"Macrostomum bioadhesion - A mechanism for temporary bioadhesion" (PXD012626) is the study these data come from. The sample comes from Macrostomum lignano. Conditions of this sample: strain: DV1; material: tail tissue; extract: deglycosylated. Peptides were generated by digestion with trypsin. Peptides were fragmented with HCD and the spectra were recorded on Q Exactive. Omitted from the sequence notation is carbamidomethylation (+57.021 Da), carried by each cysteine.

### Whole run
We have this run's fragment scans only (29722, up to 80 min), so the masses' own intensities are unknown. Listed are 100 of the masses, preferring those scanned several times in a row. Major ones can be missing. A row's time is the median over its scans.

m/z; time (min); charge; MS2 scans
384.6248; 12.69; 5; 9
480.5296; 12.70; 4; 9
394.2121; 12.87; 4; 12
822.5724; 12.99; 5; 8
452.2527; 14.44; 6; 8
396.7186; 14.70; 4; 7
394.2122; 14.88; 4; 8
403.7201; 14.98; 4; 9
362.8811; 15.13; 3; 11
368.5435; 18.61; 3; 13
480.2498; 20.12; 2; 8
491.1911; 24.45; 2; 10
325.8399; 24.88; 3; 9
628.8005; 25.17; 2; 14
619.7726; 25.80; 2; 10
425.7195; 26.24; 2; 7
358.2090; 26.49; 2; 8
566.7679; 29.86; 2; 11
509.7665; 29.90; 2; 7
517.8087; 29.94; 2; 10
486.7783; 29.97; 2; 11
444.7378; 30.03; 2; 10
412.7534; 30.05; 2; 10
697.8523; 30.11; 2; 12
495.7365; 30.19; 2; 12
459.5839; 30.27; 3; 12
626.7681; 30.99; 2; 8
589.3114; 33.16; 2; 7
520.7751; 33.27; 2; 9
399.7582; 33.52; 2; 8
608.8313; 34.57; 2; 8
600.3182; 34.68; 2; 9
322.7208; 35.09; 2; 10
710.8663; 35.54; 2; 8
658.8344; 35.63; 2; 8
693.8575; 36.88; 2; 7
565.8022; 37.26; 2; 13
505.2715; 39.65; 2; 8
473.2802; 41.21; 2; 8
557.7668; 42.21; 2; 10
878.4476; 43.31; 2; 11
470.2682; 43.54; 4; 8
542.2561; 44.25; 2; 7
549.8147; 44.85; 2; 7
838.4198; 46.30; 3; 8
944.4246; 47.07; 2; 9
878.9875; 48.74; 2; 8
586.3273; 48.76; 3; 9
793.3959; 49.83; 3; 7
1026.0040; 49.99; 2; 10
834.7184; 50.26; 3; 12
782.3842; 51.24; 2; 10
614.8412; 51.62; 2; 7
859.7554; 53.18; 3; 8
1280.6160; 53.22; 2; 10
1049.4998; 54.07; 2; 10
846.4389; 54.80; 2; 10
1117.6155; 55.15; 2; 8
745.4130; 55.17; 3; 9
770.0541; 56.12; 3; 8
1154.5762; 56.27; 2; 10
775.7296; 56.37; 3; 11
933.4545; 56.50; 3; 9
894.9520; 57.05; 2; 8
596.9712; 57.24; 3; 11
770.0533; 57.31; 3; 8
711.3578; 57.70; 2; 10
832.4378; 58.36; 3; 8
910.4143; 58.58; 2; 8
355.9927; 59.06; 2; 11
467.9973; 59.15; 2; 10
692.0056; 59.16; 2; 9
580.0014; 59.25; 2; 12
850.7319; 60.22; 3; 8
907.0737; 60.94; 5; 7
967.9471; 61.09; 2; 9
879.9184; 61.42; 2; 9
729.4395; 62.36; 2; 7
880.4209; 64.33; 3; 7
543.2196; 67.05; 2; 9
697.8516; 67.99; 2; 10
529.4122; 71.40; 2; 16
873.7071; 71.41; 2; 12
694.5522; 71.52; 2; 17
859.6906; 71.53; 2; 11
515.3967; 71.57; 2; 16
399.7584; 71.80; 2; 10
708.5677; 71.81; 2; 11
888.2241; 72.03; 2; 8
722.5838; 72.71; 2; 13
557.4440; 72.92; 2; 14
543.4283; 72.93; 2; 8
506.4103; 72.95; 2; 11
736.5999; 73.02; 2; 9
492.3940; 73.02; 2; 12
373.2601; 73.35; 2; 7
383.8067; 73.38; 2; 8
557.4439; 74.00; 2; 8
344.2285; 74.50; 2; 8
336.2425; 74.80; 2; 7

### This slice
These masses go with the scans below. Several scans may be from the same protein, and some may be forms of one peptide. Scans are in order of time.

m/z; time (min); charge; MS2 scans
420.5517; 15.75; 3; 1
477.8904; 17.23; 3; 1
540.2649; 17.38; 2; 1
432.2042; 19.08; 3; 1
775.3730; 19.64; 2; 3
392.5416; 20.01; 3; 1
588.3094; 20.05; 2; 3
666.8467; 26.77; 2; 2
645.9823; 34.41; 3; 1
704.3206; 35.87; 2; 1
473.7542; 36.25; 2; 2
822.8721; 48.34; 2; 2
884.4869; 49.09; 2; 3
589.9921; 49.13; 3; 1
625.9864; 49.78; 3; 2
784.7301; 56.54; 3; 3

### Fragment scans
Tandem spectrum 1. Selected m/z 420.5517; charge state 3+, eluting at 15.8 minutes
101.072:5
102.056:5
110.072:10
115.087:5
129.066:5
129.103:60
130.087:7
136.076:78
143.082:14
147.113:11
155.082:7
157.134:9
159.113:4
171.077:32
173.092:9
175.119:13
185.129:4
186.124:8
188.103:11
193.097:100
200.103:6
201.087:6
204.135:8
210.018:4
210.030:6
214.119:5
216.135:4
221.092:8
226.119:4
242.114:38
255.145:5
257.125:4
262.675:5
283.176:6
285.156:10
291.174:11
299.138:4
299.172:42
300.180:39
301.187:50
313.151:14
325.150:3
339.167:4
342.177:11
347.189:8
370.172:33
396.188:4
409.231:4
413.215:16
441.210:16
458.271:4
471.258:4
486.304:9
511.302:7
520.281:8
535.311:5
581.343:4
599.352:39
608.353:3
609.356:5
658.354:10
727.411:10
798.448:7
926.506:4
Leading candidate: GYP(+15.99)GAAGAP(+15.99)GKPGK (probable)
Protein: Fibrillar collagen NC1 domain-containing protein (A0A1I8IU80)
Interpreted peaks:
| m/z | ion |
|---|---|
| 193.097 | a2 |
| 136.076 | imm(Y) |
| 129.103 | y1-18 |
| 301.187 | y3 |
| 299.172 | internal-P(+15.99)GK |
| 599.352 | y6 |
| 300.180 | y6^2 |
| 242.114 | internal-P(+15.99)GA |
| 370.172 | internal-P(+15.99)GAAG |
| 171.077 | internal-P(+15.99)G |
| 441.210 | internal-P(+15.99)GAAGA |
| 143.082 | internal-AA |
| 313.151 | internal-P(+15.99)GAA |
| 147.113 | y1 |
| 727.411 | y8 |
| 486.304 | y5 |
| 204.135 | y2 |
| 186.124 | y2-18 |
| 221.092 | b2 |
| 347.189 | y12^3 |
| 520.281 | y12^2 |
| 155.082 | internal-PG |
| 798.448 | y9 |
| 130.087 | y1-17 |
| 283.176 | y3-18 |
| 200.103 | internal-GAA |
| 115.087 | internal-AA-28 |
| 129.066 | internal-GA |
| 101.072 | internal-GA-28 |
| 257.125 | internal-GAAG |
| 926.506 | y11 |
| 299.138 | internal-GAP(+15.99)G |

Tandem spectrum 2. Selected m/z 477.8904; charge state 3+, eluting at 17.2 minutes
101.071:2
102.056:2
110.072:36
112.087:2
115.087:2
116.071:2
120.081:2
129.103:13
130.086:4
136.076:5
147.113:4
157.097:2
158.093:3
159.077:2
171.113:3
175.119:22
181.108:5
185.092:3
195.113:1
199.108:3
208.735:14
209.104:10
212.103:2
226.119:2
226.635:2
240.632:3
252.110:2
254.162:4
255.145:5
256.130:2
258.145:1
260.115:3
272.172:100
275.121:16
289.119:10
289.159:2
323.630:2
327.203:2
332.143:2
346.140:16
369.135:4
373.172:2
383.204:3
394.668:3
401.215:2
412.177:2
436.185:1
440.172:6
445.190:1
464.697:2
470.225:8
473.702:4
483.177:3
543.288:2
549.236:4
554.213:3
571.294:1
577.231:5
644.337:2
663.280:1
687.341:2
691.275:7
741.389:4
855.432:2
Leading candidate: HACAHNPTGVDPR (secure)
Protein: Aspartate aminotransferase (BOX15_Mlig003462g3, A0A267DMS9)
Interpreted peaks:
| m/z | ion |
|---|---|
| 272.172 | y2 |
| 110.072 | imm(H) |
| 175.119 | y1 |
| 346.140 | b6^2 |
| 129.103 | internal-GV-28 |
| 289.119 | b5^2 |
| 209.104 | b2 |
| 470.225 | internal-PTGVD |
| 691.275 | b6 |
| 440.172 | b4 |
| 255.145 | y2-17 |
| 577.231 | b5 |
| 181.108 | a2 |
| 369.135 | b3 |
| 549.236 | a5 |
| 473.702 | b9^2 |
| 254.162 | y2-18 |
| 741.389 | y7 |
| 171.113 | internal-PT-28 |
| 394.668 | b7^2 |
| 158.093 | y1-17 |
| 483.177 | internal-CAHN |
| 199.108 | internal-PT |
| 252.110 | internal-HN |
| 112.087 | imm(R-17) |
| 157.097 | internal-GV |
| 373.172 | internal-TGVD |
| 412.177 | a4 |
| 855.432 | y8 |
| 256.130 | internal-PTG |
| 212.103 | internal-NP |
| 464.697 | b9-18^2 |
| 644.337 | y6 |
| 543.288 | y5 |
| 159.077 | internal-TG |
| 663.280 | a6 |
| 445.190 | b8^2 |
| 436.185 | b8-18^2 |
| 258.145 | internal-TGV |

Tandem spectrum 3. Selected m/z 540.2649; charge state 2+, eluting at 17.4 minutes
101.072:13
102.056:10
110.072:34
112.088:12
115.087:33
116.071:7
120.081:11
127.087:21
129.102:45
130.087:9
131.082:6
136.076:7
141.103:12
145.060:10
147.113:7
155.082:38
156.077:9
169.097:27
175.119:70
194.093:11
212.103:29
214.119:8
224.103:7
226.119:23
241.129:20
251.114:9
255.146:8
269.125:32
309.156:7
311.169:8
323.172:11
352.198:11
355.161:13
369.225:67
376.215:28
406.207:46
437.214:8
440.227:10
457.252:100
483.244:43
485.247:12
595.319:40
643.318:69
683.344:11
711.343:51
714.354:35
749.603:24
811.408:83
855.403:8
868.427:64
Leading candidate: GGPGPAGEPGQR (secure)
Protein: Fibrillar collagen NC1 domain-containing protein (A0A1I8IU80)
Interpreted peaks:
| m/z | ion |
|---|---|
| 457.252 | y4 |
| 811.408 | y8 |
| 175.119 | y1 |
| 643.318 | y6 |
| 868.427 | y9 |
| 406.207 | y8^2 |
| 483.244 | y10^2 |
| 155.082 | internal-GP |
| 714.354 | y7 |
| 269.125 | b4 |
| 212.103 | b3 |
| 169.097 | internal-PA |
| 226.119 | internal-GPA |
| 127.087 | internal-GP-28 |
| 241.129 | a4 |
| 101.072 | imm(Q) |
| 355.161 | internal-PAGE |
| 112.088 | imm(R-17) |
| 141.103 | internal-PA-28 |
| 194.093 | b3-18 |
| 323.172 | internal-PGPA |
| 102.056 | imm(E) |
| 440.227 | y4-17 |
| 251.114 | b4-18 |
| 437.214 | b6 |
| 309.156 | internal-GPGP |

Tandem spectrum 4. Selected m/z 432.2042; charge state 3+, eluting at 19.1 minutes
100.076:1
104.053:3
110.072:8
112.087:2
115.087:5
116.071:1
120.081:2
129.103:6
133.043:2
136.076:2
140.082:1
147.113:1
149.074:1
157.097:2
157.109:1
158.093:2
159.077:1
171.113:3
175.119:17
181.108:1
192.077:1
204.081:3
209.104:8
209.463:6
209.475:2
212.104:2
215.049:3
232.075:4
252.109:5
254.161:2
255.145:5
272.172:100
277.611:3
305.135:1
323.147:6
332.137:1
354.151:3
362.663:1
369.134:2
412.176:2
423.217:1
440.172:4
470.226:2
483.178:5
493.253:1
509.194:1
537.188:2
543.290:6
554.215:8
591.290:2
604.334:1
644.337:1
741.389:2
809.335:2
Against scan 2, this peptide measures about 137.06 Da lighter. The peaks in common include that scan's y1, y2, y5, y6 and y7. Shifted by that mass, divided by the ion's charge: scan 2's b3 to 232.075 (b2 here), b5 to 440.172 (b4 here), b6 to 554.215 (b5 here), b6^2 to 277.611 (b5^2 here).
Leading candidate: ACAHNPTGVDPR (secure)
Protein: Aspartate aminotransferase (BOX15_Mlig003462g3, A0A267DMS9)
Interpreted peaks:
| m/z | ion |
|---|---|
| 272.172 | y2 |
| 175.119 | y1 |
| 554.215 | b5 |
| 209.104 | internal-AH |
| 110.072 | imm(H) |
| 323.147 | internal-AHN |
| 129.103 | internal-GV-28 |
| 543.290 | y5 |
| 252.109 | internal-HN |
| 483.178 | internal-CAHN |
| 255.145 | y2-17 |
| 232.075 | b2 |
| 440.172 | b4 |
| 204.081 | a2 |
| 277.611 | b5^2 |
| 254.161 | y2-18 |
| 741.389 | y7 |
| 369.134 | internal-CAH |
| 212.104 | internal-NP |
| 133.043 | imm(C(cam)) |
| 470.226 | internal-PTGVD |
| 809.335 | b8 |
| 412.176 | a4 |
| 112.087 | imm(R-17) |
| 537.188 | b5-17 |
| 158.093 | y1-17 |
| 157.097 | internal-GV |
| 181.108 | internal-AH-28 |
| 644.337 | y6 |
| 157.109 | y1-18 |
| 159.077 | internal-TG |

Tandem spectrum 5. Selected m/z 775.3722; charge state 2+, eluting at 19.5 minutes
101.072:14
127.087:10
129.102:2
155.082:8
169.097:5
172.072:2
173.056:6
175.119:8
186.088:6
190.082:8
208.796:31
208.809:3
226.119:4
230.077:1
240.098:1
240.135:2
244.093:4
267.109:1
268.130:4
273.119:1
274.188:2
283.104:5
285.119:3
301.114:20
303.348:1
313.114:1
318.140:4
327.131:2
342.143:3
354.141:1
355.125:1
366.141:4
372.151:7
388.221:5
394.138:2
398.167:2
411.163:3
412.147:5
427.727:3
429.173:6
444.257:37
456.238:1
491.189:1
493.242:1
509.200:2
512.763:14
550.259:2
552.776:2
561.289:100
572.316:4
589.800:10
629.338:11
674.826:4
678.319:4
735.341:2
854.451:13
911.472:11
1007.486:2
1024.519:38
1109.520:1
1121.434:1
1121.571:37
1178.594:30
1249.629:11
Leading candidate: DGQAGPP(+15.99)GPQGQP(+15.99)GVR (favoured)
Protein: Fibrillar collagen NC1 domain-containing protein (A0A1I8IU80), if the peptide is right
Interpreted peaks:
| m/z | ion |
|---|---|
| 561.289 | y11^2 |
| 1024.519 | y10 |
| 444.257 | y4 |
| 1121.571 | y11 |
| 1178.594 | y12 |
| 301.114 | b3 |
| 512.763 | y10^2 |
| 101.072 | imm(Q) |
| 854.451 | y8 |
| 629.338 | y6 |
| 1249.629 | y13 |
| 911.472 | y9 |
| 589.800 | y12^2 |
| 127.087 | internal-GP-28 |
| 175.119 | y1 |
| 155.082 | internal-GP |
| 372.151 | b4 |
| 173.056 | b2 |
| 429.173 | b5 |
| 186.088 | internal-GQ |
| 283.104 | b3-18 |
| 412.147 | b5-17 |
| 226.119 | internal-PQ |
| 268.130 | internal-GPP(+15.99) |
| 572.316 | y5 |
| 411.163 | b5-18 |
| 427.727 | y8^2 |
| 550.259 | internal-PP(+15.99)GPQG |
| 509.200 | b6-17 |
| 552.776 | y11-17^2 |
| 274.188 | y2 |
| 1007.486 | y10-17 |
| 273.119 | a3 |
| 493.242 | internal-PP(+15.99)GPQ |
| 355.125 | b4-17 |
| 354.141 | b4-18 |
| 456.238 | y9^2 |

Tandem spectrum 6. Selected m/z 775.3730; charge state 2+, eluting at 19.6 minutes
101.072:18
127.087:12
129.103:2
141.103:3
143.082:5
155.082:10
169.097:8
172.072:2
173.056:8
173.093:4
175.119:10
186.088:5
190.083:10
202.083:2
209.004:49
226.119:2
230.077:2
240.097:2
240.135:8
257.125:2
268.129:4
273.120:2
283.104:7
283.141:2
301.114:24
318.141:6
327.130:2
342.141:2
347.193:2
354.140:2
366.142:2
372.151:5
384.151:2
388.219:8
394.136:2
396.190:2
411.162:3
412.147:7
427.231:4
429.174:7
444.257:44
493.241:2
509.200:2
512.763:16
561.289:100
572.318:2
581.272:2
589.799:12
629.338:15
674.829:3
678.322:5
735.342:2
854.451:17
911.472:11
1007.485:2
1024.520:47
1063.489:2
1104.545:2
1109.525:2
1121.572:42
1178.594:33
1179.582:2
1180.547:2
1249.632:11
Leading candidate: DGQAGPP(+15.99)GPQGQP(+15.99)GVR (favoured)
Protein: Fibrillar collagen NC1 domain-containing protein (A0A1I8IU80), if the peptide is right
Interpreted peaks:
| m/z | ion |
|---|---|
| 561.289 | y11^2 |
| 1024.520 | y10 |
| 444.257 | y4 |
| 1121.572 | y11 |
| 1178.594 | y12 |
| 301.114 | b3 |
| 101.072 | imm(Q) |
| 854.451 | y8 |
| 512.763 | y10^2 |
| 629.338 | y6 |
| 589.799 | y12^2 |
| 127.087 | internal-GP-28 |
| 1249.632 | y13 |
| 911.472 | y9 |
| 175.119 | y1 |
| 155.082 | internal-GP |
| 173.056 | b2 |
| 412.147 | b5-17 |
| 429.174 | b5 |
| 283.104 | b3-18 |
| 372.151 | b4 |
| 186.088 | internal-GQ |
| 268.129 | internal-GPP(+15.99) |
| 427.231 | y4-17 |
| 411.162 | b5-18 |
| 273.120 | a3 |
| 1007.485 | y10-17 |
| 396.190 | internal-P(+15.99)GPQ |
| 283.141 | internal-GPQ |
| 581.272 | internal-P(+15.99)GPQGQ |
| 257.125 | internal-GQA |
| 1104.545 | y11-17 |
| 354.140 | b4-18 |
| 572.318 | y5 |
| 509.200 | b6-17 |
| 493.241 | internal-PP(+15.99)GPQ |
| 226.119 | internal-PQ |

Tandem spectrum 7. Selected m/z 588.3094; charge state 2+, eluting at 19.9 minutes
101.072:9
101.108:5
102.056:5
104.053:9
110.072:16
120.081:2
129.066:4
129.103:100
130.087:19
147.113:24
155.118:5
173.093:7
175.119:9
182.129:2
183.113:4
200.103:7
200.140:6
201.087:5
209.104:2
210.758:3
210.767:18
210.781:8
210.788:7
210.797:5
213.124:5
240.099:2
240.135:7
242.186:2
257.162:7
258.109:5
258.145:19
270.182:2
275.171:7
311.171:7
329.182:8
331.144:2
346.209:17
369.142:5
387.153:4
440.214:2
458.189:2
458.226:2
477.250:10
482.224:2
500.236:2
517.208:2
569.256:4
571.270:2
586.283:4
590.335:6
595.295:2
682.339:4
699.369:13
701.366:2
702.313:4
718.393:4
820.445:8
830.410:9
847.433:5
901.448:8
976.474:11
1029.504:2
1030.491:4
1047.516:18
Leading candidate: KAEEQLMAQK (secure)
Protein: Aspartate aminotransferase (BOX15_Mlig003462g3, A0A267DMS9)
Interpreted peaks:
| m/z | ion |
|---|---|
| 129.103 | y1-18 |
| 147.113 | y1 |
| 258.145 | y2-17 |
| 130.087 | y1-17 |
| 1047.516 | y9 |
| 346.209 | y3 |
| 699.369 | b6 |
| 976.474 | y8 |
| 477.250 | y4 |
| 101.072 | imm(Q) |
| 104.053 | imm(M) |
| 830.410 | b7 |
| 329.182 | b3 |
| 901.448 | b8 |
| 173.093 | internal-AE-28 |
| 200.103 | internal-AQ |
| 257.162 | y2-18 |
| 311.171 | b3-18 |
| 275.171 | y2 |
| 200.140 | b2 |
| 590.335 | y5 |
| 258.109 | internal-EQ |
| 847.433 | y7 |
| 101.108 | a1 |
| 201.087 | internal-AE |
| 102.056 | imm(E) |
| 369.142 | internal-EEQ-18 |
| 718.393 | y6 |
| 586.283 | b5 |
| 569.256 | b5-17 |
| 183.113 | b2-17 |
| 1030.491 | y9-17 |
| 682.339 | b6-17 |
| 387.153 | internal-EEQ |
| 240.099 | internal-EQ-18 |
| 1029.504 | b9 |
| 500.236 | internal-EEQL |
| 182.129 | b2-18 |
| 458.189 | internal-AEEQ |
| 458.226 | b4 |
| 331.144 | internal-MAQ |
| 440.214 | b4-18 |
| 701.366 | y6-17 |

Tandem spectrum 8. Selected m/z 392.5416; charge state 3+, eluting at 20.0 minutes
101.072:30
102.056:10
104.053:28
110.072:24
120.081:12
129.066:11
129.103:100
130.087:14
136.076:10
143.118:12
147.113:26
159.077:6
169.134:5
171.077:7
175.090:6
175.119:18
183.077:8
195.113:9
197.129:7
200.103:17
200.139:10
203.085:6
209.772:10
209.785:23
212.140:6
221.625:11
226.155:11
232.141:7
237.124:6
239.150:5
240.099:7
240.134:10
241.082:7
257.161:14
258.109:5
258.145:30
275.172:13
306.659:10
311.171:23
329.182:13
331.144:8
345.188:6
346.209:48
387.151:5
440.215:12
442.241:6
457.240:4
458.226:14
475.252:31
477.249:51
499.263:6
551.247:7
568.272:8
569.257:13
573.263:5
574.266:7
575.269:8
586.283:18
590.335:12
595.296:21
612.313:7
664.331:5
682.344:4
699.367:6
Same neutral mass as scan 7, in a different charge state and at about the same time. Recurring here: scan 7's b4, b5, b6, y1, y2, y3, y4 and y5.
Leading candidate: KAEEQLMAQK (secure)
Protein: Aspartate aminotransferase (BOX15_Mlig003462g3, A0A267DMS9)
Interpreted peaks:
| m/z | ion |
|---|---|
| 129.103 | y1-18 |
| 477.249 | y4 |
| 346.209 | y3 |
| 101.072 | imm(Q) |
| 258.145 | y2-17 |
| 104.053 | imm(M) |
| 147.113 | y1 |
| 311.171 | b3-18 |
| 586.283 | b5 |
| 458.226 | b4 |
| 257.161 | y2-18 |
| 130.087 | y1-17 |
| 329.182 | b3 |
| 569.257 | b5-17 |
| 275.172 | y2 |
| 440.215 | b4-18 |
| 590.335 | y5 |
| 200.139 | b2 |
| 102.056 | imm(E) |
| 568.272 | b5-18 |
| 331.144 | internal-MAQ |
| 699.367 | b6 |
| 387.151 | internal-EEQ |
| 682.344 | b6-17 |

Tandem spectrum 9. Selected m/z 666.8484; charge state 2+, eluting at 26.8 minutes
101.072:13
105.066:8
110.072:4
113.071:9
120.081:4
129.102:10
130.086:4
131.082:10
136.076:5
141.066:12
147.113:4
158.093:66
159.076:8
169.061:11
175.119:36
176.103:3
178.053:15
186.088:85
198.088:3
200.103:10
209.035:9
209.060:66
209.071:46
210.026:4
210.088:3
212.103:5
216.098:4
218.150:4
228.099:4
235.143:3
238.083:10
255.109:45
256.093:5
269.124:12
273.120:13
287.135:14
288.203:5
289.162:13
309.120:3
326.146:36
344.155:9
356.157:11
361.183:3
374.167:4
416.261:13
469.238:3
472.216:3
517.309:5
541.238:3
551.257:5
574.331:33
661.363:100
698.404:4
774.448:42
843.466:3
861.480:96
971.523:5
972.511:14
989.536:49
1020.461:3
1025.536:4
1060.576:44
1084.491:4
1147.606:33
Leading candidate: NASAQSISGTGALR (secure)
Protein: Aspartate aminotransferase (BOX15_Mlig003462g3, A0A267DMS9)
Interpreted peaks:
| m/z | ion |
|---|---|
| 661.363 | y7 |
| 861.480 | y9 |
| 186.088 | b2 |
| 158.093 | a2 |
| 989.536 | y10 |
| 255.109 | b3-18 |
| 1060.576 | y11 |
| 774.448 | y8 |
| 175.119 | y1 |
| 326.146 | b4-18 |
| 574.331 | y6 |
| 1147.606 | y12 |
| 287.135 | internal-SAQ |
| 972.511 | y10-17 |
| 273.120 | b3 |
| 416.261 | y4 |
| 101.072 | imm(Q) |
| 141.066 | internal-AS-18 |
| 269.124 | internal-SAQ-18 |
| 169.061 | b2-17 |
| 131.082 | internal-AS-28 |
| 200.103 | internal-AQ |
| 344.155 | b4 |
| 159.076 | internal-AS |
| 517.309 | y5 |
| 971.523 | y10-18 |
| 288.203 | y2 |
| 256.093 | b3-17 |
| 216.098 | internal-QS |
| 374.167 | internal-SAQS |
| 541.238 | b6-18 |
| 472.216 | b5 |
| 198.088 | internal-QS-18 |
| 843.466 | y9-18 |

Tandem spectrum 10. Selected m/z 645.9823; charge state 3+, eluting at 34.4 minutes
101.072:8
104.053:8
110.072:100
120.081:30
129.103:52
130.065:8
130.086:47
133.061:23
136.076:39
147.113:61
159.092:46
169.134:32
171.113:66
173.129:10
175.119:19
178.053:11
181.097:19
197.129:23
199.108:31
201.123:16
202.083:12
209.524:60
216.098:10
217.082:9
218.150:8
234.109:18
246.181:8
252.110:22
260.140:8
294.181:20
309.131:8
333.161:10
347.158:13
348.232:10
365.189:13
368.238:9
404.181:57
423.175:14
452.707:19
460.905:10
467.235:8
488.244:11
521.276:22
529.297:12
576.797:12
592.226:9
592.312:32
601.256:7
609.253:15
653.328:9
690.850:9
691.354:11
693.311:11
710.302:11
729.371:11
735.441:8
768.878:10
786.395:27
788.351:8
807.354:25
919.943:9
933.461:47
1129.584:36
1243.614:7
Leading candidate: PTWGNHNPVFGHAGMSVK (secure)
Protein: Aspartate aminotransferase (BOX15_Mlig003462g3, A0A267DMS9)
Interpreted peaks:
| m/z | ion |
|---|---|
| 110.072 | imm(H) |
| 171.113 | a2 |
| 147.113 | y1 |
| 404.181 | b7^2 |
| 129.103 | y1-18 |
| 130.086 | y1-17 |
| 933.461 | y9 |
| 159.092 | imm(W) |
| 1129.584 | y11 |
| 169.134 | internal-PV-28 |
| 592.312 | y6 |
| 199.108 | b2 |
| 120.081 | imm(F) |
| 786.395 | y8 |
| 807.354 | b7 |
| 197.129 | internal-PV |
| 252.110 | internal-NH |
| 521.276 | y5 |
| 452.707 | b8^2 |
| 181.097 | b2-18 |
| 423.175 | internal-GNHN |
| 365.189 | y7^2 |
| 347.158 | b6^2 |
| 693.311 | b6 |
| 691.354 | y13^2 M+1 |
| 729.371 | y7 |
| 690.850 | y13^2 |
| 919.943 | y17^2 |
| 246.181 | y2 |
| 104.053 | imm(M) |
| 309.131 | internal-GNH |
| 467.235 | y9^2 |

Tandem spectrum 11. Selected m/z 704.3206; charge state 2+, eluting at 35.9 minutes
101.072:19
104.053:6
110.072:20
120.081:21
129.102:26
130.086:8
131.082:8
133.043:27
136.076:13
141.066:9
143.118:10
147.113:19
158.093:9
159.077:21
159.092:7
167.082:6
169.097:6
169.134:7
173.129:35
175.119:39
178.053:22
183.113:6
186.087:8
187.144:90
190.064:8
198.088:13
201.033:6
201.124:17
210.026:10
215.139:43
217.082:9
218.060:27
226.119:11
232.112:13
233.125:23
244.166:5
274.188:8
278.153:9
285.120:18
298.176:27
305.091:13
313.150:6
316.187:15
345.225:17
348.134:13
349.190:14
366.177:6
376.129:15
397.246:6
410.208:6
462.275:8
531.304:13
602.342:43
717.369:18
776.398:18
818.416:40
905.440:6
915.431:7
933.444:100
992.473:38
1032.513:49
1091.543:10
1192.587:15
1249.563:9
Leading candidate: ASGCVDTDAWAVR (secure)
Protein: Aspartate aminotransferase (BOX15_Mlig003462g3, A0A267DMS9)
Interpreted peaks:
| m/z | ion |
|---|---|
| 933.444 | y8 |
| 1032.513 | y9 |
| 602.342 | y5 |
| 818.416 | y7 |
| 175.119 | y1 |
| 133.043 | imm(C(cam)) |
| 159.077 | b2 |
| 717.369 | y6 |
| 345.225 | y3 |
| 376.129 | b4 |
| 198.088 | b3-18 |
| 531.304 | y4 |
| 348.134 | a4 |
| 305.091 | internal-SGC |
| 141.066 | b2-18 |
| 158.093 | y1-17 |
| 1249.563 | y11 |
| 131.082 | a2 |
| 274.188 | y2 |
| 915.431 | y8-18 |
| 159.092 | imm(W) |

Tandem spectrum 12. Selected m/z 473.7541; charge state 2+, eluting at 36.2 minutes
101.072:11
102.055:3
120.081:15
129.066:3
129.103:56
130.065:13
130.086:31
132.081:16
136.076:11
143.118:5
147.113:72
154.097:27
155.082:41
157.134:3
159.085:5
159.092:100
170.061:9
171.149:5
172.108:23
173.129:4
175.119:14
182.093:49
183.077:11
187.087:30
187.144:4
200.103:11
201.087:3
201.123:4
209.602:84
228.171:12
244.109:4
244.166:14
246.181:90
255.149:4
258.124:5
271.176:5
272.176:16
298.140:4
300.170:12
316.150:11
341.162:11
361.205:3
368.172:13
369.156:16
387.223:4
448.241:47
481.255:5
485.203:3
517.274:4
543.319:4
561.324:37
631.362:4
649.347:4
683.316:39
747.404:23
Leading candidate: QAWLSDVK (secure)
Protein: Aspartate aminotransferase (BOX15_Mlig003462g3, A0A267DMS9)
Interpreted peaks:
| m/z | ion |
|---|---|
| 159.092 | imm(W) |
| 246.181 | y2 |
| 147.113 | y1 |
| 129.103 | y1-18 |
| 182.093 | b2-18 |
| 448.241 | y4 |
| 683.316 | b6-18 |
| 561.324 | y5 |
| 130.086 | y1-17 |
| 172.108 | a2 |
| 747.404 | y6 |
| 369.156 | b3-17 |
| 272.176 | internal-WL-28 |
| 368.172 | b3-18 |
| 300.170 | internal-WL |
| 228.171 | y2-18 |
| 200.103 | b2 |
| 183.077 | b2-17 |
| 101.072 | a1 |
| 316.150 | internal-LSD |
| 258.124 | internal-AW |
| 481.255 | b4-18 |
| 298.140 | internal-LSD-18 |
| 173.129 | internal-LS-28 |
| 201.123 | internal-LS |
| 543.319 | y5-18 |
| 361.205 | y3 |

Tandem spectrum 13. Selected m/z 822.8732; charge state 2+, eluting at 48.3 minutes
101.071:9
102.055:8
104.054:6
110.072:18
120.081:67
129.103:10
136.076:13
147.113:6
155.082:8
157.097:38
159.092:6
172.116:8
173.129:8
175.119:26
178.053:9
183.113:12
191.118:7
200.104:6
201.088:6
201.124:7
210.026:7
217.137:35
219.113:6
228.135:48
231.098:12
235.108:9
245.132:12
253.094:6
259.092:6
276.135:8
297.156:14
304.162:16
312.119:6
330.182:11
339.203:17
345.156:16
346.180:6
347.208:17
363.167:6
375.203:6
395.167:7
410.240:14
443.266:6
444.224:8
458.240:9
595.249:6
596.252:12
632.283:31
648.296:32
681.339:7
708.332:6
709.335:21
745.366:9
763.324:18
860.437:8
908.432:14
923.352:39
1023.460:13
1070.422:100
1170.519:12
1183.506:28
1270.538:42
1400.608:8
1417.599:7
Leading candidate: VGAFSIFCDSQEER (secure)
Protein: Aspartate aminotransferase (BOX15_Mlig003462g3, A0A267DMS9)
Interpreted peaks:
| m/z | ion |
|---|---|
| 1070.422 | y8 |
| 120.081 | imm(F) |
| 228.135 | b3 |
| 1270.538 | y10 |
| 923.352 | y7 |
| 157.097 | b2 |
| 648.296 | y5 |
| 1183.506 | y9 |
| 175.119 | y1 |
| 763.324 | y6 |
| 347.208 | a4 |
| 304.162 | y2 |
| 231.098 | internal-EE-28 |
| 183.113 | internal-SI-18 |
| 129.103 | a2 |
| 101.071 | imm(Q) |
| 235.108 | internal-FS |
| 173.129 | internal-SI-28 |
| 102.055 | imm(E) |
| 444.224 | b5-18 |
| 276.135 | internal-GAF |
| 201.124 | internal-SI |
| 191.118 | internal-AF-28 |
| 1417.599 | y11 |
| 219.113 | internal-AF |
| 375.203 | b4 |
| 363.167 | internal-GAFS |
| 259.092 | internal-EE |

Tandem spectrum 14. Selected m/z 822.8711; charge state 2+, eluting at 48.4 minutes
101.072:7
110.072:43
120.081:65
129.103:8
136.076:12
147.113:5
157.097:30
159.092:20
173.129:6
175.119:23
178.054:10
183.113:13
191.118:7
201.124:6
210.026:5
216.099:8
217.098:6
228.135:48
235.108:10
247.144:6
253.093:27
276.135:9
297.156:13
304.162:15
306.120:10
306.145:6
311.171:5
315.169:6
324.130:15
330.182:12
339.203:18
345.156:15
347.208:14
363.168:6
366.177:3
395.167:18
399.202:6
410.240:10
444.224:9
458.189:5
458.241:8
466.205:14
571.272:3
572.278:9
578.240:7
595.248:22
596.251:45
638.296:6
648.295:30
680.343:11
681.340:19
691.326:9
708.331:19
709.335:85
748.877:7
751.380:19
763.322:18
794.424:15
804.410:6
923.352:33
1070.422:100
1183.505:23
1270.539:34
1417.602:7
Same precursor as scan 13 and at about the same time. Shared peaks include scan 13's y2, y5, y6, y7, y8, y9, y10 and y11.
Leading candidate: VGAFSIFCDSQEER (secure)
Protein: Aspartate aminotransferase (BOX15_Mlig003462g3, A0A267DMS9)
Interpreted peaks:
| m/z | ion |
|---|---|
| 1070.422 | y8 |
| 120.081 | imm(F) |
| 228.135 | b3 |
| 1270.539 | y10 |
| 923.352 | y7 |
| 648.295 | y5 |
| 157.097 | b2 |
| 1183.505 | y9 |
| 175.119 | y1 |
| 763.322 | y6 |
| 304.162 | y2 |
| 276.135 | internal-GAF |
| 444.224 | b5-18 |
| 129.103 | a2 |
| 101.072 | imm(Q) |
| 1417.602 | y11 |
| 363.168 | internal-GAFS |
| 306.145 | internal-AFS |

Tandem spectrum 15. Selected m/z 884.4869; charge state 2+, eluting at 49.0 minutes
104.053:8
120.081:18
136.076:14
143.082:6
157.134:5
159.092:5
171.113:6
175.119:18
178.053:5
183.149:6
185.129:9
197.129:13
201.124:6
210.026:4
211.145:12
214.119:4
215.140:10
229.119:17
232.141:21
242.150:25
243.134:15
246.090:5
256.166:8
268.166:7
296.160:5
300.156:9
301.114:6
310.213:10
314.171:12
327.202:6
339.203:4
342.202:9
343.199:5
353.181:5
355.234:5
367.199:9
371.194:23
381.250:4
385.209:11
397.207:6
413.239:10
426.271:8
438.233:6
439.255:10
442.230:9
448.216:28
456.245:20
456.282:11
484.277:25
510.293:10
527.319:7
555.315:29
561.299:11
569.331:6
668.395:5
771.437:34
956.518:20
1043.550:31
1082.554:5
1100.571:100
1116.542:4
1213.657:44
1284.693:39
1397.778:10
Leading candidate: AAVELALGSANPILSEGR (secure)
Protein: Aspartate aminotransferase (BOX15_Mlig003462g3, A0A267DMS9)
Interpreted peaks:
| m/z | ion |
|---|---|
| 1100.571 | y11 |
| 1213.657 | y12 |
| 1284.693 | y13 |
| 771.437 | y7 |
| 1043.550 | y10 |
| 555.315 | b6 |
| 448.216 | y4 |
| 242.150 | b3 |
| 484.277 | b5 |
| 371.194 | b4 |
| 232.141 | y2 |
| 956.518 | y9 |
| 175.119 | y1 |
| 229.119 | internal-VE |
| 243.134 | internal-EL |
| 211.145 | internal-PI |
| 314.171 | internal-ELA |
| 561.299 | y5 |
| 456.282 | a5 |
| 413.239 | internal-AVEL |
| 1397.778 | y14 |
| 215.140 | internal-EL-28 |
| 185.129 | internal-LA |
| 342.202 | internal-VEL |
| 300.156 | internal-AVE |
| 527.319 | a6 |
| 143.082 | b2 |
| 201.124 | internal-LS |
| 171.113 | internal-AV |
| 183.149 | internal-PI-28 |
| 296.160 | internal-ELA-18 |
| 157.134 | internal-LA-28 |
| 1082.554 | y11-18 |
| 668.395 | b7 |
| 343.199 | a4 |
| 353.181 | b4-18 |
| 355.234 | internal-LALG |

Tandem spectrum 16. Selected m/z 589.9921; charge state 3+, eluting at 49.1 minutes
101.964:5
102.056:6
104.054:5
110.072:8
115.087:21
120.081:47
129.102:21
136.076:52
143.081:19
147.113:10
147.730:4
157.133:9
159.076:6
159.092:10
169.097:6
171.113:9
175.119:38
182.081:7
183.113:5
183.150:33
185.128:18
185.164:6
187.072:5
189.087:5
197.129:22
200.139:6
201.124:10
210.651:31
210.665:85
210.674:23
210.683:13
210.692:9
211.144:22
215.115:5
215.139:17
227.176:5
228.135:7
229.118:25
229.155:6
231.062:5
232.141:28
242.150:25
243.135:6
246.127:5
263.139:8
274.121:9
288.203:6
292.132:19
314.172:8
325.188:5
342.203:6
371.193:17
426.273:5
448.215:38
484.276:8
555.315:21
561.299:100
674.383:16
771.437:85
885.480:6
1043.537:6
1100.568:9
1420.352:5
Same neutral mass as scan 15, in a different charge state and at about the same time. Recurring here: scan 15's b5, b6, y1, y2, y4, y5, y7 and y11.
Leading candidate: AAVELALGSANPILSEGR (secure)
Protein: Aspartate aminotransferase (BOX15_Mlig003462g3, A0A267DMS9)
Interpreted peaks:
| m/z | ion |
|---|---|
| 561.299 | y5 |
| 771.437 | y7 |
| 175.119 | y1 |
| 448.215 | y4 |
| 183.150 | internal-PI-28 |
| 232.141 | y2 |
| 229.118 | internal-VE |
| 242.150 | b3 |
| 211.144 | internal-PI |
| 555.315 | b6 |
| 115.087 | a2 |
| 143.081 | b2 |
| 185.128 | internal-LA |
| 215.139 | internal-EL-28 |
| 371.193 | b4 |
| 674.383 | y6 |
| 201.124 | internal-LS |
| 1100.568 | y11 |
| 157.133 | internal-LA-28 |
| 171.113 | internal-AV |
| 484.276 | b5 |
| 314.172 | internal-ELA |
| 342.203 | internal-VEL |
| 885.480 | y8 |
| 159.076 | internal-SA |
| 102.056 | imm(E) |
| 243.135 | internal-EL |
| 215.115 | y2-17 |
| 187.072 | internal-EG |
| 183.113 | internal-LS-18 |
| 227.176 | internal-IL |
| 325.188 | internal-NPI |

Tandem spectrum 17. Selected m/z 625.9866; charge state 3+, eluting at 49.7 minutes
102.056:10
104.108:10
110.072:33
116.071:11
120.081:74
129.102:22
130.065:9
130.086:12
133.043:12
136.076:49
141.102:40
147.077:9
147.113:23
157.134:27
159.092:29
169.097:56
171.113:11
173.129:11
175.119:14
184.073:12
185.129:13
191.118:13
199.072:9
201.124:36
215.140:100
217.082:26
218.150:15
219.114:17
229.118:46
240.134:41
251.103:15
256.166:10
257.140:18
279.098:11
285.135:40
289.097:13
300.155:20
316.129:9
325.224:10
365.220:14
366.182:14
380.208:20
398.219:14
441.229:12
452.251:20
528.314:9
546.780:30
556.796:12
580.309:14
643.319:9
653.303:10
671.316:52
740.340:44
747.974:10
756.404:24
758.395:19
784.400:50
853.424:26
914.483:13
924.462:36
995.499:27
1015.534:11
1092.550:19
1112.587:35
Leading candidate: HFLSEGLPAALCQSFAK (secure)
Protein: Aspartate aminotransferase (BOX15_Mlig003462g3, A0A267DMS9)
Interpreted peaks:
| m/z | ion |
|---|---|
| 120.081 | imm(F) |
| 169.097 | internal-PA |
| 671.316 | b6 |
| 784.400 | b7 |
| 740.340 | y6 |
| 240.134 | internal-PAA |
| 285.135 | b2 |
| 141.102 | internal-PA-28 |
| 201.124 | y2-17 |
| 924.462 | y8 |
| 110.072 | imm(H) |
| 546.780 | y10^2 |
| 157.134 | internal-AL-28 |
| 995.499 | y9 |
| 217.082 | internal-SE |
| 853.424 | y7 |
| 756.404 | a7 |
| 147.113 | y1 |
| 129.102 | y1-18 |
| 300.155 | internal-EGL |
| 380.208 | b3-18 |
| 452.251 | y4 |
| 1092.550 | y10 |
| 257.140 | a2 |
| 219.114 | internal-FA |
| 218.150 | y2 |
| 580.309 | y5 |
| 365.220 | y3 |
| 398.219 | b3 |
| 191.118 | internal-FA-28 |
| 185.129 | internal-AL |
| 289.097 | internal-CQ |
| 130.086 | y1-17 |
| 133.043 | imm(C(cam)) |
| 441.229 | b8^2 |
| 171.113 | internal-GL |
| 653.303 | b6-18 |
| 102.056 | imm(E) |
| 256.166 | internal-AAL |
| 199.072 | internal-SE-18 |
| 643.319 | a6 |

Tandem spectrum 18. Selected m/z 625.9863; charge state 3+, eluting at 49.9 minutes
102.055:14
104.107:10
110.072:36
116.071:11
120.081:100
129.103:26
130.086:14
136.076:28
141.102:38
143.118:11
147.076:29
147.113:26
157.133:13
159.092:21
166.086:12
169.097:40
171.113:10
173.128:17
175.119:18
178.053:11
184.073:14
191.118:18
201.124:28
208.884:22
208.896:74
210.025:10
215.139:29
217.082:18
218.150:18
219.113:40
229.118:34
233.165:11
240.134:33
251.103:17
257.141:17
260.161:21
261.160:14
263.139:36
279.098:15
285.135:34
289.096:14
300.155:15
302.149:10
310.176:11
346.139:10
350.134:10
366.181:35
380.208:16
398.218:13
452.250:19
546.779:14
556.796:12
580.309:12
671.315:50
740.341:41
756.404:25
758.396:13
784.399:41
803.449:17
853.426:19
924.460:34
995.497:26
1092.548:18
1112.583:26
The same precursor as scan 17 and at about the same time. Recurring here: that scan's y4, y5, y6, y7, y8, y9, y10 and y10^2.
Leading candidate: HFLSEGLPAALCQSFAK (secure)
Protein: Aspartate aminotransferase (BOX15_Mlig003462g3, A0A267DMS9)
Interpreted peaks:
| m/z | ion |
|---|---|
| 120.081 | imm(F) |
| 671.315 | b6 |
| 784.399 | b7 |
| 740.341 | y6 |
| 110.072 | imm(H) |
| 924.460 | y8 |
| 285.135 | b2 |
| 240.134 | internal-PAA |
| 201.124 | y2-17 |
| 147.113 | y1 |
| 995.497 | y9 |
| 129.103 | y1-18 |
| 756.404 | a7 |
| 452.250 | y4 |
| 853.426 | y7 |
| 218.150 | y2 |
| 1092.548 | y10 |
| 257.141 | a2 |
| 380.208 | b3-18 |
| 300.155 | internal-EGL |
| 546.779 | y10^2 |
| 130.086 | y1-17 |
| 102.055 | imm(E) |
| 398.218 | b3 |
| 580.309 | y5 |

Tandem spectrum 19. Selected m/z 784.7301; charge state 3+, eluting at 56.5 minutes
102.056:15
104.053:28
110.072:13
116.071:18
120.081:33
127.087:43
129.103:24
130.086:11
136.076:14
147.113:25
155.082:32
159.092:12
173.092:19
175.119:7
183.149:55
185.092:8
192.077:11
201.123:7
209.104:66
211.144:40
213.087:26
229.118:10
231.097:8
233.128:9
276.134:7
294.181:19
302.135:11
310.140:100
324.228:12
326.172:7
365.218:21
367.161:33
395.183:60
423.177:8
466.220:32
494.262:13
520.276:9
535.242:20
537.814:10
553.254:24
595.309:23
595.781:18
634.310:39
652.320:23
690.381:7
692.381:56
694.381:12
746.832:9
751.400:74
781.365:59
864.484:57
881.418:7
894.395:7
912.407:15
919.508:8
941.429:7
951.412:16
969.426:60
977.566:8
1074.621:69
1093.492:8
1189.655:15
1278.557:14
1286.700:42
Leading candidate: AHWASVEMGPPDPILGVTEAFK (secure)
Protein: Aspartate aminotransferase (BOX15_Mlig003462g3, A0A267DMS9)
Interpreted peaks:
| m/z | ion |
|---|---|
| 310.140 | internal-PPD |
| 751.400 | y7 |
| 1074.621 | y10 |
| 209.104 | b2 |
| 395.183 | b3 |
| 969.426 | b9 |
| 781.365 | b7 |
| 864.484 | y8 |
| 692.381 | y13^2 |
| 183.149 | internal-PI-28 |
| 127.087 | internal-GP-28 |
| 1286.700 | y12 |
| 211.144 | internal-PI |
| 634.310 | b6-18 |
| 120.081 | imm(F) |
| 367.161 | internal-GPPD |
| 155.082 | internal-GP |
| 466.220 | b4 |
| 104.053 | imm(M) |
| 213.087 | internal-PD |
| 147.113 | y1 |
| 129.103 | y1-18 |
| 553.254 | b5 |
| 652.320 | b6 |
| 595.309 | y5 |
| 365.218 | y3 |
| 535.242 | b5-18 |
| 294.181 | y2 |
| 951.412 | b9-18 |
| 1189.655 | y11 |
| 912.407 | b8 |
| 102.056 | imm(E) |
| 1278.557 | b12 |
| 110.072 | imm(H) |
| 494.262 | y4 |
| 159.092 | imm(W) |
| 324.228 | internal-PIL |
| 694.381 | y6 |
| 130.086 | y1-17 |
| 302.135 | internal-TEA |
| 537.814 | y10^2 |
| 229.118 | internal-VE |
| 520.276 | internal-PPDPI |
| 977.566 | y9 |
| 231.097 | internal-TE |
| 185.092 | internal-PD-28 |
| 201.123 | internal-VT |
| 326.172 | internal-DPI |
| 894.395 | b8-18 |
| 941.429 | a9 |

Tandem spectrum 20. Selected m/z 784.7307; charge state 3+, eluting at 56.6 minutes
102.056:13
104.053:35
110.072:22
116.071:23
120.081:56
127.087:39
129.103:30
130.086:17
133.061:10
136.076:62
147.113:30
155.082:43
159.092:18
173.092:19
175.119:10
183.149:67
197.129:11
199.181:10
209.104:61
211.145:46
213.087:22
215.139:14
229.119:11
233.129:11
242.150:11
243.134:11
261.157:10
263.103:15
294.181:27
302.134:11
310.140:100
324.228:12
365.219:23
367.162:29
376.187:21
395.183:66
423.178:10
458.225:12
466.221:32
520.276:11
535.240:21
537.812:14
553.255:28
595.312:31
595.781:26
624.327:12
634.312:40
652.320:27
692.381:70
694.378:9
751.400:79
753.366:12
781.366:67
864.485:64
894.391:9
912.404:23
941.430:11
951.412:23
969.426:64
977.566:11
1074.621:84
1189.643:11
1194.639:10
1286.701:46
Same precursor as scan 19 and at about the same time. Shared peaks include that scan's y7, y8, y9, y10, y10^2, y11, y12 and y13^2.
Leading candidate: AHWASVEMGPPDPILGVTEAFK (secure)
Protein: Aspartate aminotransferase (BOX15_Mlig003462g3, A0A267DMS9)
Interpreted peaks:
| m/z | ion |
|---|---|
| 310.140 | internal-PPD |
| 1074.621 | y10 |
| 751.400 | y7 |
| 692.381 | y13^2 |
| 781.366 | b7 |
| 183.149 | internal-PI-28 |
| 395.183 | b3 |
| 969.426 | b9 |
| 864.485 | y8 |
| 209.104 | b2 |
| 120.081 | imm(F) |
| 211.145 | internal-PI |
| 1286.701 | y12 |
| 155.082 | internal-GP |
| 634.312 | b6-18 |
| 127.087 | internal-GP-28 |
| 104.053 | imm(M) |
| 466.221 | b4 |
| 595.312 | y5 |
| 147.113 | y1 |
| 129.103 | y1-18 |
| 367.162 | internal-GPPD |
| 553.255 | b5 |
| 294.181 | y2 |
| 652.320 | b6 |
| 951.412 | b9-18 |
| 365.219 | y3 |
| 912.404 | b8 |
| 110.072 | imm(H) |
| 213.087 | internal-PD |
| 535.240 | b5-18 |
| 159.092 | imm(W) |
| 130.086 | y1-17 |
| 537.812 | y10^2 |
| 102.056 | imm(E) |
| 753.366 | a7 |
| 624.327 | a6 |
| 324.228 | internal-PIL |
| 302.134 | internal-TEA |
| 520.276 | internal-PPDPI |
| 977.566 | y9 |
| 941.430 | a9 |
| 229.119 | internal-VE |
| 1189.643 | y11 |
| 894.391 | b8-18 |
| 694.378 | y6 |

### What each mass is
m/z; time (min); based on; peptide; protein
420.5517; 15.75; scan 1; GYP(+15.99)GAAGAP(+15.99)GKPGK; Fibrillar collagen NC1 domain-containing protein (A0A1I8IU80)
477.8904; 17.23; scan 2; HACAHNPTGVDPR; Aspartate aminotransferase (A0A267DMS9)
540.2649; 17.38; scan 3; GGPGPAGEPGQR; Fibrillar collagen NC1 domain-containing protein (A0A1I8IU80)
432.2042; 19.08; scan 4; ACAHNPTGVDPR; Aspartate aminotransferase (A0A267DMS9)
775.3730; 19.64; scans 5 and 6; DGQAGPP(+15.99)GPQGQP(+15.99)GVR (uncertain); Fibrillar collagen NC1 domain-containing protein (A0A1I8IU80), if the peptide is right
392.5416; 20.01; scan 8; KAEEQLMAQK; Aspartate aminotransferase (A0A267DMS9)
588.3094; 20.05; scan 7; KAEEQLMAQK; Aspartate aminotransferase (A0A267DMS9)
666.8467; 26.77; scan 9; NASAQSISGTGALR; Aspartate aminotransferase (A0A267DMS9)
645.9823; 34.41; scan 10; PTWGNHNPVFGHAGMSVK; Aspartate aminotransferase (A0A267DMS9)
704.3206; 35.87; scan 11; ASGCVDTDAWAVR; Aspartate aminotransferase (A0A267DMS9)
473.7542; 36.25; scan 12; QAWLSDVK; Aspartate aminotransferase (A0A267DMS9)
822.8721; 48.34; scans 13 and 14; VGAFSIFCDSQEER; Aspartate aminotransferase (A0A267DMS9)
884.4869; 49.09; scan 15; AAVELALGSANPILSEGR; Aspartate aminotransferase (A0A267DMS9)
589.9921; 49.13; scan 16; AAVELALGSANPILSEGR; Aspartate aminotransferase (A0A267DMS9)
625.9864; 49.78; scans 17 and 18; HFLSEGLPAALCQSFAK; Aspartate aminotransferase (A0A267DMS9)
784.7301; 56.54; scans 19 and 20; AHWASVEMGPPDPILGVTEAFK; Aspartate aminotransferase (A0A267DMS9)

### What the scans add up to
- Scans 1 and 3: 2 peptides of Fibrillar collagen NC1 domain-containing protein (A0A1I8IU80). These scans cover residues 860-873 and 932-943 of its 1393 residues. Scans 5 and 6 may belong here too.
- Scans 2, 4, 7, 8, 9, 10, 11, 12, 13, 14, 15, 16, 17, 18, 19 and 20: 11 peptides of Aspartate aminotransferase (BOX15_Mlig003462g3, A0A267DMS9). These scans cover residues 27-48, 78-87, 104-135, 155-172, 205-217, 245-274, 283-296 and 333-340 of its 425 residues.